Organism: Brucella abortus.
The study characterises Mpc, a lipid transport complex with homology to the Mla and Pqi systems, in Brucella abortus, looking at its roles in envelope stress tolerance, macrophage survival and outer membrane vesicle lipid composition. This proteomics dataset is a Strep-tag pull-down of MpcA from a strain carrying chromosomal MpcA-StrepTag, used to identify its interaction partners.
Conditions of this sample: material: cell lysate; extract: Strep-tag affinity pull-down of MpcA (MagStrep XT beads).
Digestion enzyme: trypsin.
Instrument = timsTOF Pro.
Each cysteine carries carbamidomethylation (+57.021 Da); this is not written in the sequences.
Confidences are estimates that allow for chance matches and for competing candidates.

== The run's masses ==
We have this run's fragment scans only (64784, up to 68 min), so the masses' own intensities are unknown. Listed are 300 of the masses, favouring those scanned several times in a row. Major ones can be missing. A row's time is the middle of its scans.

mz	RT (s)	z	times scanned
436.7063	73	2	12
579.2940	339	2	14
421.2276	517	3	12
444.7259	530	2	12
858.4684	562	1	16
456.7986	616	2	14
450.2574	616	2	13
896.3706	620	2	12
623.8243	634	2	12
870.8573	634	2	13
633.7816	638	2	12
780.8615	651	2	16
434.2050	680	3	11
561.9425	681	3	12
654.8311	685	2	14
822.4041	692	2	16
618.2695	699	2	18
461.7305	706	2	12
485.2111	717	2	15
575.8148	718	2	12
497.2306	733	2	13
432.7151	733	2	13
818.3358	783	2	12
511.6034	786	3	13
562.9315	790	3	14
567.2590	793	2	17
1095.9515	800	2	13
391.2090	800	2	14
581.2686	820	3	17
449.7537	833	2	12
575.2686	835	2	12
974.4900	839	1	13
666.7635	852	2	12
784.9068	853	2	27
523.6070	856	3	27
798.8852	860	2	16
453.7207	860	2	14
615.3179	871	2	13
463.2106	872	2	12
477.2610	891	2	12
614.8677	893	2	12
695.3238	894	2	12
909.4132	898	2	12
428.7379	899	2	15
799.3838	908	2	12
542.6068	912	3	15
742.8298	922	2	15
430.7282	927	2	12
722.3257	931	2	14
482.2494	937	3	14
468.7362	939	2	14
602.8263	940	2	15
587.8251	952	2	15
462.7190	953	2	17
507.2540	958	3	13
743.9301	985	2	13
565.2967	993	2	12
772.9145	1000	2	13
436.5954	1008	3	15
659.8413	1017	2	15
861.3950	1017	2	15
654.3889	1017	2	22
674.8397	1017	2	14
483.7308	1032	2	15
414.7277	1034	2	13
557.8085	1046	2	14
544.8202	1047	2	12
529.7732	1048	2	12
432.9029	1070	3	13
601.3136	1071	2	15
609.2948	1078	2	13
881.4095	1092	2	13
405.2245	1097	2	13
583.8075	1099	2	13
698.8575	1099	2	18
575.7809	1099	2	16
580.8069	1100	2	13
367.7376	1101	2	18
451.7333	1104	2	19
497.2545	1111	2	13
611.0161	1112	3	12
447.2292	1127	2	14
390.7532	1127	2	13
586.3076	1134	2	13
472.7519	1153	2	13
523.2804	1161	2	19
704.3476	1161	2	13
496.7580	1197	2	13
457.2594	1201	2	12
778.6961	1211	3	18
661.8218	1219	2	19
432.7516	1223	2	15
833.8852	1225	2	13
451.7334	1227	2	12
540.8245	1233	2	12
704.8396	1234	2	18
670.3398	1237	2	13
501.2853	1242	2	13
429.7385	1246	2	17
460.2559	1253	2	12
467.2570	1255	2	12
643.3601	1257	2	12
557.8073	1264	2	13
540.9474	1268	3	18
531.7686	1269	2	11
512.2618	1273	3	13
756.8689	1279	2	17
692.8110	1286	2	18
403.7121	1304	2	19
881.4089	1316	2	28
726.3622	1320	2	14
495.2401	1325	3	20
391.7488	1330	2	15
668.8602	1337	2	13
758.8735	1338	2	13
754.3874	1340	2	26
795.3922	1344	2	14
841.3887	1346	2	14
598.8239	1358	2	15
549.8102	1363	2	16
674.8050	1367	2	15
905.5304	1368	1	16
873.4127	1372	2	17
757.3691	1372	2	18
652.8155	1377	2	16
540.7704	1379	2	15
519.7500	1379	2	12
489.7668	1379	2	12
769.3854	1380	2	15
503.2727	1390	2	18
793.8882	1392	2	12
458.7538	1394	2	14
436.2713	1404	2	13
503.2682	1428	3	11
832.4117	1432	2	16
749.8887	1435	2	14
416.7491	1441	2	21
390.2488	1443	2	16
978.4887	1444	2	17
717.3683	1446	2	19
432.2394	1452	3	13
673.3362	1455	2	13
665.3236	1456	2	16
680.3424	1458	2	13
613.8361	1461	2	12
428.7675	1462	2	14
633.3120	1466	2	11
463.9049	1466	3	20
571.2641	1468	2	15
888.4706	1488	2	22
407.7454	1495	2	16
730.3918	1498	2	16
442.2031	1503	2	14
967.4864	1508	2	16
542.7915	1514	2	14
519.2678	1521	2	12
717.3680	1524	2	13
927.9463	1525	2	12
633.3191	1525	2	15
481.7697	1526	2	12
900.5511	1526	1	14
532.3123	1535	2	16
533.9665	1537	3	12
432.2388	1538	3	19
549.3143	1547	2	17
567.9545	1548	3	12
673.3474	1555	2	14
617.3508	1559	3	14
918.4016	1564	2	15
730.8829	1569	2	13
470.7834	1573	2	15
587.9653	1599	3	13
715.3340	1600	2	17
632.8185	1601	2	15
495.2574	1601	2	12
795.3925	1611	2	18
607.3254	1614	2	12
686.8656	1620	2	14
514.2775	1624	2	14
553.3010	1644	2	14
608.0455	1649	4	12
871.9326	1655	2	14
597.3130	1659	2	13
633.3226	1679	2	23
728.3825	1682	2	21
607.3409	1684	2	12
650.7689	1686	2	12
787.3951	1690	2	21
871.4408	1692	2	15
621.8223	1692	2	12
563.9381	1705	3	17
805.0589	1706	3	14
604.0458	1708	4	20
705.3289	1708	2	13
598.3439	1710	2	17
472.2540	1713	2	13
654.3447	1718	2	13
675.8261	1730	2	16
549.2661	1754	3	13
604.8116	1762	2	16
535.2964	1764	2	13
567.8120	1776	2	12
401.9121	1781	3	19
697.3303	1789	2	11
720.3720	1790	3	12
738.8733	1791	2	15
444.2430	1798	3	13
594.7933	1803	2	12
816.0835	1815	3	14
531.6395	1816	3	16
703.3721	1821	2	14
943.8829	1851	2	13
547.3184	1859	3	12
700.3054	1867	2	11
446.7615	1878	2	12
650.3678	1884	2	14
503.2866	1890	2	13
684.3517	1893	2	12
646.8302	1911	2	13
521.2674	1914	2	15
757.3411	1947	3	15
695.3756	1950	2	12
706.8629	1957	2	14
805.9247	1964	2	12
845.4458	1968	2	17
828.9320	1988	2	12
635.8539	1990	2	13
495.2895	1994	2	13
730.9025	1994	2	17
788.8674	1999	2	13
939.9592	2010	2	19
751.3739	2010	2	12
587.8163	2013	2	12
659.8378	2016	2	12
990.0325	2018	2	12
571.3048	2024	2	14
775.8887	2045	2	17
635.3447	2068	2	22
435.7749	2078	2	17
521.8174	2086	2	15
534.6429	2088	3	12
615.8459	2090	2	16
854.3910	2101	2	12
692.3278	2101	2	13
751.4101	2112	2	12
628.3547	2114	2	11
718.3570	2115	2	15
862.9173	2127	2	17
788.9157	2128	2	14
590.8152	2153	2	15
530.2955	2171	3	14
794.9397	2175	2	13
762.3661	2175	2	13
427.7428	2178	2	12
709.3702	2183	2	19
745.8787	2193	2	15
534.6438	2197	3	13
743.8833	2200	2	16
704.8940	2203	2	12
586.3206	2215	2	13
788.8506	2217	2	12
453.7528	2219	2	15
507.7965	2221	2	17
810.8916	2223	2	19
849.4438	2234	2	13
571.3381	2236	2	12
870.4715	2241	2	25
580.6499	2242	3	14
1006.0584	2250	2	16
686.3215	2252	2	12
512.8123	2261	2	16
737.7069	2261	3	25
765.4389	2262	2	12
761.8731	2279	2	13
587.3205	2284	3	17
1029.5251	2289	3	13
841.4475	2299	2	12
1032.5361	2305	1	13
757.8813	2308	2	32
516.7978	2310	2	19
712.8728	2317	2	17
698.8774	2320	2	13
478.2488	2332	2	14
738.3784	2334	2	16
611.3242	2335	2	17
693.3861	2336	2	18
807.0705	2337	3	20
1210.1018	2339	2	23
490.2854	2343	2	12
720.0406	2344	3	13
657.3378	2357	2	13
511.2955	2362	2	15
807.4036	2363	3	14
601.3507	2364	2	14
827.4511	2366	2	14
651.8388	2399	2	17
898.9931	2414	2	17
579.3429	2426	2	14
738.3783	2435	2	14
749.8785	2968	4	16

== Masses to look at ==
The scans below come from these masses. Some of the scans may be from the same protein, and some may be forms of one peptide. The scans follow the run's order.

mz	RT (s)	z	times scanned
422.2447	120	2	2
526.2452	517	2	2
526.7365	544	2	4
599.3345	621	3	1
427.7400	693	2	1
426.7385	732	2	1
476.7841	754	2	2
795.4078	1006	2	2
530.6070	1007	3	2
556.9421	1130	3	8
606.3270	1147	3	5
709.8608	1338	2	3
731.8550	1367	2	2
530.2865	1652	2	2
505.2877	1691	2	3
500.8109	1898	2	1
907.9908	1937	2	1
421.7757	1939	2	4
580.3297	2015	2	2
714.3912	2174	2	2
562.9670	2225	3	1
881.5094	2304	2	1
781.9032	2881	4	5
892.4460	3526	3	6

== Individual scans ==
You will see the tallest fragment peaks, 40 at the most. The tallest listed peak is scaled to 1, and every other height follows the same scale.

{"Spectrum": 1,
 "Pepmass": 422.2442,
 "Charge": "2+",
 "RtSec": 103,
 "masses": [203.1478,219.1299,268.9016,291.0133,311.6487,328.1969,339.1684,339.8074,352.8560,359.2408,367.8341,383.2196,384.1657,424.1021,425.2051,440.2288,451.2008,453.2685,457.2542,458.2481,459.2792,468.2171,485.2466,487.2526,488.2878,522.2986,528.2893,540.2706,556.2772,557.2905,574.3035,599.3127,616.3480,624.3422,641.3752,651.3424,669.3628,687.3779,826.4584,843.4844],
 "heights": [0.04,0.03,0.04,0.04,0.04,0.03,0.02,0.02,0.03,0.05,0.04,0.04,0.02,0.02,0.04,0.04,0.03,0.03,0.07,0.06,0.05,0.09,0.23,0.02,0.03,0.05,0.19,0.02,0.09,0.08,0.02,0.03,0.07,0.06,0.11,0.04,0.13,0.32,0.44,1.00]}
Fragment ions: 359.24 is y3, 457.25 is a4, 468.22 is b4-NH3, 485.25 is b4, 488.29 is y4, 528.29 is a5, 556.28 is b5, 599.31 is y5-NH3, 616.35 is y5, 641.38 is a6, 669.36 is b6, 687.38 is y6, 843.48 is precursor
Top candidate: RAQEALR (99%)

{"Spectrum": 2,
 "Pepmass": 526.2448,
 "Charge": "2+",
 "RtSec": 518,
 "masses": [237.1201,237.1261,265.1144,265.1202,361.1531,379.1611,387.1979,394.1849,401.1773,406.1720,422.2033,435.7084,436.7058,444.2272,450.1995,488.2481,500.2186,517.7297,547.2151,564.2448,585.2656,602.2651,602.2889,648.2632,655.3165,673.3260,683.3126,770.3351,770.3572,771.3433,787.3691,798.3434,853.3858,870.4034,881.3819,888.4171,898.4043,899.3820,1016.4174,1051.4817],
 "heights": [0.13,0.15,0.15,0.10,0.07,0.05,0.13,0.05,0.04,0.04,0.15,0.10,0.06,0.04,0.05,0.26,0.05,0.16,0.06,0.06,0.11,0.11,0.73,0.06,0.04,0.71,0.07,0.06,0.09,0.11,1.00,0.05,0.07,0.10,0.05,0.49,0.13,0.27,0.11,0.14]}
Fragment ions: 237.13 is a2, 265.12 is b2, 361.15 is b3-H2O, 379.16 is b3, 387.20 is y3, 394.18 is y7 2+, 401.18 is int TNAN, 422.20 is a4, 435.71 is y8-H2O 2+, 450.20 is b4, 488.25 is y4, 517.73 is precursor-NH3 2+, 547.22 is b5-NH3, 564.24 is b5, 585.27 is y5-NH3, 602.29 is y5, 648.26 is b6-NH3, 655.32 is y6-H2O, 673.33 is y6, 770.34 is y7-NH3, 787.37 is y7, 870.40 is y8-H2O, 888.42 is y8, 1051.48 is precursor
Top candidate: YTNANTPDR (99%)

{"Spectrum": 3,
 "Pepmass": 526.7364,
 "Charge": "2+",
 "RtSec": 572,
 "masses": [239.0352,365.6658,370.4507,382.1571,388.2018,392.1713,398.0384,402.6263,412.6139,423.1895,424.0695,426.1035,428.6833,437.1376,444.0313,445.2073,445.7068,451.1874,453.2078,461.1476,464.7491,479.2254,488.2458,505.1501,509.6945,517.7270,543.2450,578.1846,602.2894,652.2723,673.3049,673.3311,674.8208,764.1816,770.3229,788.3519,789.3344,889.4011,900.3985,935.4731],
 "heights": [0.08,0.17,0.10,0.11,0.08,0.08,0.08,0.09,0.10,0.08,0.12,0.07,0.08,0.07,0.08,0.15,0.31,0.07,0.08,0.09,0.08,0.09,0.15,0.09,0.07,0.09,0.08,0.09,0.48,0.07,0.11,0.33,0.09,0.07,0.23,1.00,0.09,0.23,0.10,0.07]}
Against scan 2, this peptide measures about 0.98 Da heavier. Recurring here: scan 2's y4, y5 and y6. Moved by the same mass: scan 2's b4 to 451.19, y7 to 788.35, y8 to 889.40.
Fragment ions: 423.19 is a4, 445.21 is y8 2+, 451.19 is b4, 488.25 is y4, 517.73 is precursor-H2O 2+, 602.29 is y5, 673.33 is y6, 788.35 is y7, 889.40 is y8
Top candidate: YTN[Deamidated]ANTPDR (99%)

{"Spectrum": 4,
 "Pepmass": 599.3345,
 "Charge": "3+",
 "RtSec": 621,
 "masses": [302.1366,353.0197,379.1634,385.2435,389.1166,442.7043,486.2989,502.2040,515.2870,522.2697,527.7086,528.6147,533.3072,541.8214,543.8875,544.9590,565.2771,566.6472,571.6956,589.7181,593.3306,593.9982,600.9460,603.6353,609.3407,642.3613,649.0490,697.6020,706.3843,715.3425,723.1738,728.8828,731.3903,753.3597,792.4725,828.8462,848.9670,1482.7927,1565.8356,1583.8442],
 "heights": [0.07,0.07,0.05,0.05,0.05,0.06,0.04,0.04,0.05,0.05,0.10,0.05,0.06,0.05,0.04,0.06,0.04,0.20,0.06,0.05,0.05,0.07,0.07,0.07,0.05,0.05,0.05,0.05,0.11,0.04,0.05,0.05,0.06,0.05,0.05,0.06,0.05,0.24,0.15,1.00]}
Fragment ions: none made
Top candidate: none found

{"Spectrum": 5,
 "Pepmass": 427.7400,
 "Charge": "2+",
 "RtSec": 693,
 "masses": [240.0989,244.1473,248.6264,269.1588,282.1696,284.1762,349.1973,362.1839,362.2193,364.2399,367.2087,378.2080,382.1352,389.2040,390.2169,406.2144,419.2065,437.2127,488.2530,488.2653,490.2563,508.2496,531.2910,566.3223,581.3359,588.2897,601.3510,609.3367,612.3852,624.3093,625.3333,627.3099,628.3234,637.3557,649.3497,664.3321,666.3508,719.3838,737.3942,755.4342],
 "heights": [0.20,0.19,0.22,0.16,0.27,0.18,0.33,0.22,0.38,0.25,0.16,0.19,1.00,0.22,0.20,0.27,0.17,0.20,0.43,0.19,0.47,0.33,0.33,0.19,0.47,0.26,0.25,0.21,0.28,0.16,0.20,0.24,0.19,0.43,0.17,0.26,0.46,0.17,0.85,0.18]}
Fragment ions: 248.63 is b4 2+, 349.20 is b3-H2O, 367.21 is b3, 437.21 is int HELG, 488.27 is y5, 609.34 is b5, 625.33 is y6, 666.35 is b6, 719.38 is b7-H2O, 737.39 is b7
Top candidate: TKHELGAV (99%)

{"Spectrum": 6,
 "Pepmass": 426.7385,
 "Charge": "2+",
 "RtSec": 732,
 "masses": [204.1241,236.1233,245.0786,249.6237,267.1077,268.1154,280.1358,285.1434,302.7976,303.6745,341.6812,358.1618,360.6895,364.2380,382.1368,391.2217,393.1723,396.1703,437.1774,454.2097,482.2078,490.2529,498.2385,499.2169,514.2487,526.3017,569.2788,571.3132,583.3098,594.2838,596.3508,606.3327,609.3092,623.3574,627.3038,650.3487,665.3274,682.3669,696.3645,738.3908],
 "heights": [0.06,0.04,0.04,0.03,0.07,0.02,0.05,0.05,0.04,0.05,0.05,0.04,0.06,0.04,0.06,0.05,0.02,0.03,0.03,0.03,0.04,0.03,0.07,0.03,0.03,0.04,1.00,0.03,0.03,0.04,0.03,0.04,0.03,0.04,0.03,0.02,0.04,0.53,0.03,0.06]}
Fragment ions: 249.62 is y4 2+, 285.14 is y5 2+, 341.68 is y6 2+, 498.24 is y4, 569.28 is y5, 665.33 is y6-NH3, 682.37 is y6
Top candidate: GLLAAHDR (90%)

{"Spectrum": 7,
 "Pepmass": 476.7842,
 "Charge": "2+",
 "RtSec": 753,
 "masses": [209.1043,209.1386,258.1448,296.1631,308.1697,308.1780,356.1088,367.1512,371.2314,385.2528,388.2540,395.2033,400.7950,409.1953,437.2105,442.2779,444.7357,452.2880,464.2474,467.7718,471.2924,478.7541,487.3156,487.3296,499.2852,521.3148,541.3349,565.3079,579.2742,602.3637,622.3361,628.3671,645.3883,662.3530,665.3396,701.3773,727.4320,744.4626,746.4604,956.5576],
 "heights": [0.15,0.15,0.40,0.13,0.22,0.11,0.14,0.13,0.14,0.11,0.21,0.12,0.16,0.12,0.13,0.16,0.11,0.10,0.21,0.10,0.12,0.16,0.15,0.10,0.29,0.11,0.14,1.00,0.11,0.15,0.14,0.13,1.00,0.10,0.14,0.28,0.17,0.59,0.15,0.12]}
Fragment ions: 209.10 is b2, 258.14 is y2-NH3, 308.17 is b3, 371.23 is y3-NH3, 388.25 is y3, 395.20 is b4, 467.77 is precursor-H2O 2+, 487.33 is y4, 541.33 is y5-NH3, 565.31 is b6, 628.37 is y6-NH3, 645.39 is y6, 727.43 is y7-NH3, 744.46 is y7
Top candidate: AHVSAVLQK (99%)

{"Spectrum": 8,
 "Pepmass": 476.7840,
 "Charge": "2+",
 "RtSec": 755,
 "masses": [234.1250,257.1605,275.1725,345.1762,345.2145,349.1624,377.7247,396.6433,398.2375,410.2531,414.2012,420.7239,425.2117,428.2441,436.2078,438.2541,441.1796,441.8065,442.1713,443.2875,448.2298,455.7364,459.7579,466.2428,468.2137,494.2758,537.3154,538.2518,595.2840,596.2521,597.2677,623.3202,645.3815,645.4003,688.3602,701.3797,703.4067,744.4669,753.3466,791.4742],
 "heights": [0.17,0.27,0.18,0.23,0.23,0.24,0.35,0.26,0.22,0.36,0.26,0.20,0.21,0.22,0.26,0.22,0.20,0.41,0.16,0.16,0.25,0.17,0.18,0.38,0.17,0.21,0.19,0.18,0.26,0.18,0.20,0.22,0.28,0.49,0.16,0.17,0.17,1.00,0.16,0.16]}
Fragment ions: 257.16 is y2-H2O, 275.17 is y2, 448.23 is b5-H2O, 466.24 is b5, 645.40 is y6, 744.47 is y7
Top candidate: AHVSAVLQK (99%)

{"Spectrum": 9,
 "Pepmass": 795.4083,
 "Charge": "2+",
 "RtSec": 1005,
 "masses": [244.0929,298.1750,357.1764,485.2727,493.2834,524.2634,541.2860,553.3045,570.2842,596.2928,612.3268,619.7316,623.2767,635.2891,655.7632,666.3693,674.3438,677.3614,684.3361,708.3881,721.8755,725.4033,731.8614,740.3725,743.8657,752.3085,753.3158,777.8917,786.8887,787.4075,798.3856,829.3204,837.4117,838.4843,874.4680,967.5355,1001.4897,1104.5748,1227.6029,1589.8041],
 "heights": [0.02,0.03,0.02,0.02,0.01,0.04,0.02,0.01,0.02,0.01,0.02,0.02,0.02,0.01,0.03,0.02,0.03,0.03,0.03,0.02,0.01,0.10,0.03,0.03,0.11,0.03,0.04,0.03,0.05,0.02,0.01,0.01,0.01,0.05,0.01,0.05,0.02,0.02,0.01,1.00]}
Fragment ions: 357.18 is b3, 524.26 is y5-NH3, 541.29 is y5, 612.33 is y6, 623.28 is b5, 674.34 is y12 2+, 708.39 is y7-NH3, 725.40 is y7, 752.31 is b6, 786.89 is precursor-NH3 2+, 838.48 is y8, 967.54 is y9, 1104.57 is y10, 1589.80 is precursor
Top candidate: LENEHEIIAHTAGR (99%)

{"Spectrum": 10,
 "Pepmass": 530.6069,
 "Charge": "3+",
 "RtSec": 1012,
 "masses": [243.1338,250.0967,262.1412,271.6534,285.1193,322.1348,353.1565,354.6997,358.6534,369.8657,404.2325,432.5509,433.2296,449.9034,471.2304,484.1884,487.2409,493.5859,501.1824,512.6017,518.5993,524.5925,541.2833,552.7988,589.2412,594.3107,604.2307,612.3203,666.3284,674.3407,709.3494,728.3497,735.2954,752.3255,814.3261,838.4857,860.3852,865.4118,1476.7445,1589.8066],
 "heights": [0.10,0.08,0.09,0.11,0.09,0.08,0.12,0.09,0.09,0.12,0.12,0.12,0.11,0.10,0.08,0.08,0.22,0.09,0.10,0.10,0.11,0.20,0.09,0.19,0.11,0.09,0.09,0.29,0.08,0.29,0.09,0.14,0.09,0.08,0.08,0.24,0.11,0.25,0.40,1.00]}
Same neutral mass as scan 9, in a different charge state and at about the same time. The peaks in common include scan 9's b6, y5, y6, y8 and y12 2+.
Fragment ions: 243.13 is b2, 262.14 is y5-H2O 2+, 541.28 is y5, 552.80 is y10 2+, 594.31 is y6-H2O, 612.32 is y6, 674.34 is y12 2+, 735.30 is b6-NH3, 752.33 is b6, 838.49 is y8, 865.41 is b7, 1589.81 is precursor
Top candidate: LENEHEIIAHTAGR (99%)

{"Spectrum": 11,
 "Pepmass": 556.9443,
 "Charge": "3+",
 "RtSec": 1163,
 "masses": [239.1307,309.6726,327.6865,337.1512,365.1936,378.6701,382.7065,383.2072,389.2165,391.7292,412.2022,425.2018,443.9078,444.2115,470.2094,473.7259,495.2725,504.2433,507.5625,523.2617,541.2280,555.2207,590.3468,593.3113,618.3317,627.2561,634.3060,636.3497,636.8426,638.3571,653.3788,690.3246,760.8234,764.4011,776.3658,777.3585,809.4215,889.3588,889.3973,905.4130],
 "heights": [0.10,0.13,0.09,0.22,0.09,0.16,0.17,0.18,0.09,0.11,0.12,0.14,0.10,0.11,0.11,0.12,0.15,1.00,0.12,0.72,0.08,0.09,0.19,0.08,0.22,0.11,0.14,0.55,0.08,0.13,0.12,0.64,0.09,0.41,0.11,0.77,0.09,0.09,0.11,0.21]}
Fragment ions: none made
Top candidate: not identified

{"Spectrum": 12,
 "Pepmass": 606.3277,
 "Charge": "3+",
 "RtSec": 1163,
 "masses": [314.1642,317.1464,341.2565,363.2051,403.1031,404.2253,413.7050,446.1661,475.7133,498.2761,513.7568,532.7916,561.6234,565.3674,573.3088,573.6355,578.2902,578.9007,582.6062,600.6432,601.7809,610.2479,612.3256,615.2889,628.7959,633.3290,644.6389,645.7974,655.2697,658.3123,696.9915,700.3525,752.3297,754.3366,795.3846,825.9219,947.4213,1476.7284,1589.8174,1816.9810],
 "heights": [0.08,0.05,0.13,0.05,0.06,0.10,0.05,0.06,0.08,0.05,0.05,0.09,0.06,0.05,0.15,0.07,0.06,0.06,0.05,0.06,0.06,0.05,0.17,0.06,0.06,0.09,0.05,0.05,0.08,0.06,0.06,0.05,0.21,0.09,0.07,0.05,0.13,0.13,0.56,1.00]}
Fragment ions: 341.26 is b3, 363.21 is y7 2+, 404.23 is y4, 573.31 is y15 3+, 612.33 is y6, 1476.73 is y13, 1589.82 is y14, 1816.98 is precursor
Top candidate: VKLENEHEIIAHTAGR (90%)

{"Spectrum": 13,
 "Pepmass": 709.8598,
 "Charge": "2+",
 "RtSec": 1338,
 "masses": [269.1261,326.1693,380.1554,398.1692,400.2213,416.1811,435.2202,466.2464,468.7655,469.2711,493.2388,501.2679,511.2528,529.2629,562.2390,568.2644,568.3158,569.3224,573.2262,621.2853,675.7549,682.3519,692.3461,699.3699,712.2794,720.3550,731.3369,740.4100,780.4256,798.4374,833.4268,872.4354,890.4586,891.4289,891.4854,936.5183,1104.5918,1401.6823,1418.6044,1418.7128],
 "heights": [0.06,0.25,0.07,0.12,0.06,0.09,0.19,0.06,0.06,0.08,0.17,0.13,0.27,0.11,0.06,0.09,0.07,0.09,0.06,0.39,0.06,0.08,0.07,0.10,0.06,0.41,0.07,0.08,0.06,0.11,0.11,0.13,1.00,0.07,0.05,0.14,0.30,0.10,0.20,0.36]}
Fragment ions: 398.17 is b4-H2O, 400.22 is int GQTI, 416.18 is b4, 435.22 is y5, 501.27 is a5, 511.25 is b5-H2O, 529.26 is b5, 621.29 is y7, 699.37 is b7, 720.36 is y8, 780.43 is b8-H2O, 798.44 is b8, 890.46 is y10, 1104.59 is y12, 1418.71 is precursor
Top candidate: EGQTIGIVGESGSGK (99%)

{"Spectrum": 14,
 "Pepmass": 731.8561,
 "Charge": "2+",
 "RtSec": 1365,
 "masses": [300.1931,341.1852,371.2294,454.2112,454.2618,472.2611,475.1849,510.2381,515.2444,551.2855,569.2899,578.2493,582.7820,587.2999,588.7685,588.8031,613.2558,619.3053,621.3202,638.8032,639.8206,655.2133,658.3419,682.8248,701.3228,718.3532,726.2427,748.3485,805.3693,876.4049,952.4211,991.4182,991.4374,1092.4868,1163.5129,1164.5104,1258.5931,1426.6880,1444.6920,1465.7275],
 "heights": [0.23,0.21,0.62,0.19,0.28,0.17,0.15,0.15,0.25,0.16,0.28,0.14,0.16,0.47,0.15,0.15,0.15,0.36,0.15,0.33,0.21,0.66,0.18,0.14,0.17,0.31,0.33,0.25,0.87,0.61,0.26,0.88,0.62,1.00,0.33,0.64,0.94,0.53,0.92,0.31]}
Fragment ions: 300.19 is b3, 371.23 is b4, 454.26 is b5-H2O, 569.29 is b6-H2O, 587.30 is b6, 619.31 is y5, 638.80 is y12 2+, 658.34 is b7, 748.35 is y6, 805.37 is y7, 876.40 is y8, 991.44 is y9, 1092.49 is y10, 1163.51 is y11, 1258.59 is y12-H2O
Top candidate: VSLATDAGEETVDR (99%)

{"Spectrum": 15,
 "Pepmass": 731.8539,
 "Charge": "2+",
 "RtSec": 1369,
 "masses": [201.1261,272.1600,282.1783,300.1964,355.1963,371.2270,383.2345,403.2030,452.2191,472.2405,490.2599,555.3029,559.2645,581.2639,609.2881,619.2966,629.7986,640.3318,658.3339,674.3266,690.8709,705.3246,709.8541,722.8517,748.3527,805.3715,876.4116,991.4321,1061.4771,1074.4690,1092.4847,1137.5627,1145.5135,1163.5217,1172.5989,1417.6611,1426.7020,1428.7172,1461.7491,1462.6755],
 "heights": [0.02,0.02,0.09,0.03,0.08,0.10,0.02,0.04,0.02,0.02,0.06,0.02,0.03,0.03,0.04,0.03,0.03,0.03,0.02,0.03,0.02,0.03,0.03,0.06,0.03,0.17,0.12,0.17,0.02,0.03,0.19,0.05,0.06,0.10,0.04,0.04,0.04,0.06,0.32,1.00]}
The same precursor as scan 14 and at about the same time. Shared peaks include scan 14's b7, y5, y6, y7, y8, y9, y10 and y11.
Fragment ions: 272.16 is int SLA, 282.18 is b3-H2O, 300.20 is b3, 371.23 is b4, 490.26 is y4, 619.30 is y5, 629.80 is y12-H2O 2+, 640.33 is b7-H2O, 658.33 is b7, 722.85 is precursor-H2O 2+, 748.35 is y6, 805.37 is y7, 876.41 is y8, 991.43 is y9, 1074.47 is y10-H2O, 1092.48 is y10, 1145.51 is y11-H2O, 1163.52 is y11
Top candidate: VSLATDAGEETVDR (99%)

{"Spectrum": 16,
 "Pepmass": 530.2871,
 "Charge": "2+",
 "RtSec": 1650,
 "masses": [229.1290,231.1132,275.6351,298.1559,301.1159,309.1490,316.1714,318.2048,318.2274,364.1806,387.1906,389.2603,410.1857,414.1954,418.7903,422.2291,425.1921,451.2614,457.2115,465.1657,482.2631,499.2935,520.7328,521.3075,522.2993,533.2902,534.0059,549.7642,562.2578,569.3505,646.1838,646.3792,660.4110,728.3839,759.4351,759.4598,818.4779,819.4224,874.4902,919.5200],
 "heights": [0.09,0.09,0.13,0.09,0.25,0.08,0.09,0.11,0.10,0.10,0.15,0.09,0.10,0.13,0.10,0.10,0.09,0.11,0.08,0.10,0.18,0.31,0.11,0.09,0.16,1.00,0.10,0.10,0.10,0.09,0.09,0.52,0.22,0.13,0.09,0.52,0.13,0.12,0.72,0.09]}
Fragment ions: 301.12 is b3, 387.19 is int GLSE, 414.20 is b4, 533.29 is y5, 646.38 is y6, 759.46 is y7, 874.49 is y8
Top candidate: GQDLIGLSEK (90%)

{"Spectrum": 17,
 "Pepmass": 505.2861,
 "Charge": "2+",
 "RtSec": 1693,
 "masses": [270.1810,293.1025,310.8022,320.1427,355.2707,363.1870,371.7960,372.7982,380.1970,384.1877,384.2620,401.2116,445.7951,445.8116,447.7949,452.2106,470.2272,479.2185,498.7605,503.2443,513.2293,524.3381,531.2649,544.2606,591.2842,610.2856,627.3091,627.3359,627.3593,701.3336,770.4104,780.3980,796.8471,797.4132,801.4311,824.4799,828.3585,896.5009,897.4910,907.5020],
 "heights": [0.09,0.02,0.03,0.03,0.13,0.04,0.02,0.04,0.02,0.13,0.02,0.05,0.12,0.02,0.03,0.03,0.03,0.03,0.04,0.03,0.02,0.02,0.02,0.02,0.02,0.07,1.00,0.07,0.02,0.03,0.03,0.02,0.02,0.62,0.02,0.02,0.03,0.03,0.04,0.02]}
Fragment ions: 270.18 is b3, 384.19 is y3-NH3, 401.21 is y3, 513.23 is y4-NH3, 610.29 is y5-NH3, 627.31 is y5, 797.41 is y7
Top candidate: LVGIPEPER (99%)

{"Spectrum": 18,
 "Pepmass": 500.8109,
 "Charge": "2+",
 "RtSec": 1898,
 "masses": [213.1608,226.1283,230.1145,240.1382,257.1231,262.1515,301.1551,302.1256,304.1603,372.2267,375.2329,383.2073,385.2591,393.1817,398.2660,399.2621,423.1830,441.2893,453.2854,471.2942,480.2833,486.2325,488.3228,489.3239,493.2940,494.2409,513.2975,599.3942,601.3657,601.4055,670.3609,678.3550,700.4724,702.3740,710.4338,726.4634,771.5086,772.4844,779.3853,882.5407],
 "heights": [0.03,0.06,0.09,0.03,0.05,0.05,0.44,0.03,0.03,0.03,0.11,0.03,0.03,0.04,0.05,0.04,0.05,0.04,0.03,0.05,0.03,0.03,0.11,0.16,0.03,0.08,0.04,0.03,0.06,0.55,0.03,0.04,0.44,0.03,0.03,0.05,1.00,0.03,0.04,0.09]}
Fragment ions: 213.16 is int VI, 230.11 is b2, 262.15 is y2, 301.16 is b3, 375.23 is y3, 441.29 is y8-H2O 2+, 471.29 is y4-NH3, 488.32 is y4, 513.30 is b5, 601.41 is y5, 700.47 is y6, 771.51 is y7, 882.54 is y8-NH3
Top candidate: TQAVILLSR (99%)

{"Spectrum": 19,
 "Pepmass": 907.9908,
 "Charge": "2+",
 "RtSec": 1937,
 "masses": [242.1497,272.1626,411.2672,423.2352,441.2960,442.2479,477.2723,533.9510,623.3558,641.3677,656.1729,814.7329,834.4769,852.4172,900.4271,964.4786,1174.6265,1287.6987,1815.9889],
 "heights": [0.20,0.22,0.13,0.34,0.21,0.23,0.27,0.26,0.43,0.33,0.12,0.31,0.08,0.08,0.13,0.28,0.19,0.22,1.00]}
Fragment ions: 242.15 is b2, 272.16 is int ASL, 423.24 is b4-H2O, 623.36 is b6-H2O, 641.37 is b6, 834.48 is b8-NH3, 964.48 is y8, 1174.63 is y10, 1287.70 is y11
Top candidate: LQQASLPLLSNTNCKK (90%)

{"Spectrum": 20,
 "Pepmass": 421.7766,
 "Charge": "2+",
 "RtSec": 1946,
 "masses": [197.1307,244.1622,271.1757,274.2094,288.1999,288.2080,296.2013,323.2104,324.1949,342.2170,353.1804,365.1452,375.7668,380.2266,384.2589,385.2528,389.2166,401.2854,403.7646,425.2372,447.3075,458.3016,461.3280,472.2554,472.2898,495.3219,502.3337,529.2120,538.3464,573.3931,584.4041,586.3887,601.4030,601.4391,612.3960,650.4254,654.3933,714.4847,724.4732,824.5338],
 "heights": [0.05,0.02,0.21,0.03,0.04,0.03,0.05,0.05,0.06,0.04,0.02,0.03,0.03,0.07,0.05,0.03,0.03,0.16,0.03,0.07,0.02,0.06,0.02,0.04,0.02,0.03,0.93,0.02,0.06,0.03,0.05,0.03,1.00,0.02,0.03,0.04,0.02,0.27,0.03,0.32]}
Fragment ions: 271.18 is y2-NH3, 288.20 is y2, 323.21 is b3-H2O, 384.26 is y3-NH3, 401.29 is y3, 425.24 is b4-NH3, 502.33 is y4, 601.40 is y5, 650.43 is b6-H2O, 714.48 is y6
Top candidate: QIVTLLR (99%)

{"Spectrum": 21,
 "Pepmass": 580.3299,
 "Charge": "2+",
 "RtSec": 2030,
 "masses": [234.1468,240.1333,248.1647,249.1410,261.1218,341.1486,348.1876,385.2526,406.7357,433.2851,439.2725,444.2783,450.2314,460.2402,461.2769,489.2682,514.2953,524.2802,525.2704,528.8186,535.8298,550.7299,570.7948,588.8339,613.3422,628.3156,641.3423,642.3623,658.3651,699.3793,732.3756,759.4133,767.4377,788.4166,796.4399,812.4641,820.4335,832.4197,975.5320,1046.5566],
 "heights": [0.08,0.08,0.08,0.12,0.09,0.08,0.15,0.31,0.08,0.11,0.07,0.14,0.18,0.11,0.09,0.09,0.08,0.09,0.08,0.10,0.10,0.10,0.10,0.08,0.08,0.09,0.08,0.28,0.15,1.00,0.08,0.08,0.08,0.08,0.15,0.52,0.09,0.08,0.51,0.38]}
Fragment ions: 348.19 is b3, 385.25 is y3, 406.74 is y7 2+, 433.29 is a4, 461.28 is b4, 514.30 is y4, 642.36 is y5, 699.38 is y6, 812.46 is y7, 975.53 is y8, 1046.56 is y9
Top candidate: IAYLGQELPR (99%)

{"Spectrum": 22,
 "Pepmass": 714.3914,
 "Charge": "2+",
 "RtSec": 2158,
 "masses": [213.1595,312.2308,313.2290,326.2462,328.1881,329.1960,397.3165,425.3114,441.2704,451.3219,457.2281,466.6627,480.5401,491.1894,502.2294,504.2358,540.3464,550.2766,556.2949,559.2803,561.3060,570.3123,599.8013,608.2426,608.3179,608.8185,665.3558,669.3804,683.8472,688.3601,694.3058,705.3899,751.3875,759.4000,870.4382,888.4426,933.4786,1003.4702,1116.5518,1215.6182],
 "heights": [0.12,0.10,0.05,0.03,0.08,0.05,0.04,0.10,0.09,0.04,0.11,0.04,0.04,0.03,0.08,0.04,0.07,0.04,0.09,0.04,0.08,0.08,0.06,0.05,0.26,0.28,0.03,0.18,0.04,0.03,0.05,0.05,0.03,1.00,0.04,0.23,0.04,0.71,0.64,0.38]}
Fragment ions: 213.16 is b2, 312.23 is b3, 326.25 is int IVL, 328.19 is int VLD, 397.32 is a4, 425.31 is b4, 441.27 is int IVLD, 457.23 is int VLDE, 502.23 is y9 2+, 540.35 is b5, 550.28 is y10-NH3 2+, 561.31 is y5, 599.80 is y11-NH3 2+, 608.32 is y11 2+, 608.82 is y11 2+ isotope, 669.38 is b6, 705.39 is precursor-H2O 2+, 759.40 is y7, 870.44 is y8-H2O, 888.44 is y8, 1003.47 is y9, 1116.55 is y10, 1215.62 is y11
Top candidate: VIVLDEPTSALDR (99%)

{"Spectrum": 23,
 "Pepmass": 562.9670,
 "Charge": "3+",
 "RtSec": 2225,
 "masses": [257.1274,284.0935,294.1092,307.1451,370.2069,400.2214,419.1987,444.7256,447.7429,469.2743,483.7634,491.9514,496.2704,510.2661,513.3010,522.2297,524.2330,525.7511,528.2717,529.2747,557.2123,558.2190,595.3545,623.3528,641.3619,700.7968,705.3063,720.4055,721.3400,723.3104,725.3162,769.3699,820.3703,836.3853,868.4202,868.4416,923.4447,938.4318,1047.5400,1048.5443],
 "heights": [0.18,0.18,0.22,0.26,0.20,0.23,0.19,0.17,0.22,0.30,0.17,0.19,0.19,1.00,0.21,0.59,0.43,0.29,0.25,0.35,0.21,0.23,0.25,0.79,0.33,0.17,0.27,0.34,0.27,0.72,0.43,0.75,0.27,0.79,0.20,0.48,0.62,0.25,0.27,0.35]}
Fragment ions: 307.15 is y2, 370.21 is b3, 510.27 is b5-H2O, 522.23 is y4, 528.27 is b5, 623.35 is b6-H2O, 641.36 is b6, 705.31 is y6-H2O, 720.41 is b7-H2O, 723.31 is y6, 836.39 is y7
Top candidate: LQQASLPLLSNTNCK (99%)

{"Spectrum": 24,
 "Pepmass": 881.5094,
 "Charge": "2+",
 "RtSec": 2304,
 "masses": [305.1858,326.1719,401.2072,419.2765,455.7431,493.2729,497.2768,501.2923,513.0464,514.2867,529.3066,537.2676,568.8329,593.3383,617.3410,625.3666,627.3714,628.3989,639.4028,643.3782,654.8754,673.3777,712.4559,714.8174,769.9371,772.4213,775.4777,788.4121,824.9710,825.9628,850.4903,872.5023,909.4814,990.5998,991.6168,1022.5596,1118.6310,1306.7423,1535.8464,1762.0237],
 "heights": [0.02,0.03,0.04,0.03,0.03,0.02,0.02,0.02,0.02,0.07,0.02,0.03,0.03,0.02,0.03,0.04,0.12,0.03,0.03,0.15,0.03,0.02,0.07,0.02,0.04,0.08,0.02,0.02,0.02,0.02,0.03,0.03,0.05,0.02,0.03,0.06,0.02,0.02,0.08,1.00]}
Fragment ions: 305.19 is y3, 514.29 is b5, 625.37 is y6-H2O, 627.37 is b6, 643.38 is y6, 772.42 is y7, 824.97 is y15 2+, 872.50 is precursor-H2O 2+, 909.48 is y8, 990.60 is b9, 1022.56 is y9, 1118.63 is y10-NH3, 1535.85 is y14, 1762.02 is precursor
Top candidate: IITEGLLIHEPQLSAK (99%)

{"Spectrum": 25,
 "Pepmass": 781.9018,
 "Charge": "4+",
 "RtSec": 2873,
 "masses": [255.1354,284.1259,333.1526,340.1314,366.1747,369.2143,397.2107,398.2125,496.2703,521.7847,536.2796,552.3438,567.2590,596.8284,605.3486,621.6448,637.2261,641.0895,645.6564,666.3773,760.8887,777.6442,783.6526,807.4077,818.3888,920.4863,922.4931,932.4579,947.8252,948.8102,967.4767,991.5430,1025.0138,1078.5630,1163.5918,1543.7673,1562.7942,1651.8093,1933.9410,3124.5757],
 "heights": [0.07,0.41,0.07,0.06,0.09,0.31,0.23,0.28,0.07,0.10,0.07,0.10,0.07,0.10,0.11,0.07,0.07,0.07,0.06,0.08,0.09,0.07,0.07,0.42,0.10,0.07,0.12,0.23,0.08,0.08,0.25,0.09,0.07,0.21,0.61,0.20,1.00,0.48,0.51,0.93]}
Fragment ions: none made
Top candidate: none found

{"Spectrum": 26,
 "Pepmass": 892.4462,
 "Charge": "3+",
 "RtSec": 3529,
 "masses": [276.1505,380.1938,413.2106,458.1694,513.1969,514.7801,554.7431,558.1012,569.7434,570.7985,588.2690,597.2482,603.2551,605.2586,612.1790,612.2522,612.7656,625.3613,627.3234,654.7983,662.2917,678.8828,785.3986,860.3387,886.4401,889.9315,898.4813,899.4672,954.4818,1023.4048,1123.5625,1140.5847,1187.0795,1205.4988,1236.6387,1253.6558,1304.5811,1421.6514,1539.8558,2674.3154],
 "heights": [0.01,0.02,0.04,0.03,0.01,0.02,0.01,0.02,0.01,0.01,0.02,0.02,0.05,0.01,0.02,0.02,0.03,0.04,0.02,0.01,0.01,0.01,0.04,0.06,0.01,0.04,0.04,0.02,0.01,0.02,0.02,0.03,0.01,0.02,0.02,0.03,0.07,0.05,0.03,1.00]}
Fragment ions: none made
Top candidate: unidentified
Several fragments fit a peptide of similar m/z: RMPCAEDYLSVVLNQLCVLHEK/3 at m/z 892.11, with 785.40 is y6, 860.34 is b7, 898.48 is y7, 1023.40 is b8, 1140.58 is y9, 1421.65 is b12

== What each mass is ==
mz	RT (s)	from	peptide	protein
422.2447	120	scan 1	RAQEALR	Nickel import system ATP-binding protein NikD (Q577T9)
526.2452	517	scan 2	YTNANTPDR	Chymotrypsinogen A (P00766) of Bos taurus, a contaminant
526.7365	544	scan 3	YTN[Deamidated]ANTPDR	Chymotrypsinogen A (P00766) of Bos taurus, a contaminant
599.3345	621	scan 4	no label	-
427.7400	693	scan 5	TKHELGAV	Cysteine desulfurase (Q57DI1)
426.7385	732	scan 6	GLLAAHDR	Cysteine desulfurase (Q57DI1)
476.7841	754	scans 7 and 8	AHVSAVLQK	Flagellar transcriptional regulator FtcR (Q57F43)
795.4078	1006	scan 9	LENEHEIIAHTAGR	infA
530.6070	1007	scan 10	LENEHEIIAHTAGR	infA
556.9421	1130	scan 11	no label	-
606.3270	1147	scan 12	VKLENEHEIIAHTAGR	infA
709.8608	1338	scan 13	EGQTIGIVGESGSGK	Nickel import system ATP-binding protein NikD (Q577T9)
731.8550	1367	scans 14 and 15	VSLATDAGEETVDR	Cysteine desulfurase (Q57DI1)
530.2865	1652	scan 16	GQDLIGLSEK	Nickel import system ATP-binding protein NikD (Q577T9)
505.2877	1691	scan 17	LVGIPEPER	Nickel import system ATP-binding protein NikD (Q577T9)
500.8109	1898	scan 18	TQAVILLSR	Flagellar transcriptional regulator FtcR (Q57F43)
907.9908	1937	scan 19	LQQASLPLLSNTNCKK	Chymotrypsinogen A (P00766) of Bos taurus, a contaminant
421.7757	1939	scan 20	QIVTLLR	Nickel import system ATP-binding protein NikD (Q577T9)
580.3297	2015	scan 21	IAYLGQELPR	Nickel import system ATP-binding protein NikD (Q577T9)
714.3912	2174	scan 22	VIVLDEPTSALDR	Nickel import system ATP-binding protein NikD (Q577T9)
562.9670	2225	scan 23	LQQASLPLLSNTNCK	Chymotrypsinogen A (P00766) of Bos taurus, a contaminant
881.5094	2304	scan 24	IITEGLLIHEPQLSAK	Nickel import system ATP-binding protein NikD (Q577T9)
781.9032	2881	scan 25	no label	-
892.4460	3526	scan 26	no label	-

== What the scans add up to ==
- Scans 1, 13, 16, 17, 20, 21, 22 and 24: 8 peptides of Nickel import system ATP-binding protein NikD (BruAb2_0688, Q577T9). These scans cover residues 74-83, 139-147, 309-323, 340-349, 381-396, 401-407, 443-455 and 460-466 of its 536 residues.
- Scans 2, 3, 19 and 23: 3 peptides of Chymotrypsinogen A (P00766, Bos taurus), a common contaminant. These scans cover residues 146-170 of its 245 residues.
- Scans 5, 6, 14 and 15: 3 peptides of Cysteine desulfurase (BruAb1_0939, Q57DI1). These scans cover residues 137-144, 357-370 and 385-392 of its 392 residues.
- Scans 7, 8 and 18: 2 peptides of Flagellar transcriptional regulator FtcR (BruAb1_0341, Q57F43). These scans cover residues 182-190 and 197-205 of its 213 residues.
- Scans 9, 10 and 12: 2 peptides of Translation initiation factor IF-1 (infA, P0C108). These scans cover residues 24-39 of its 72 residues.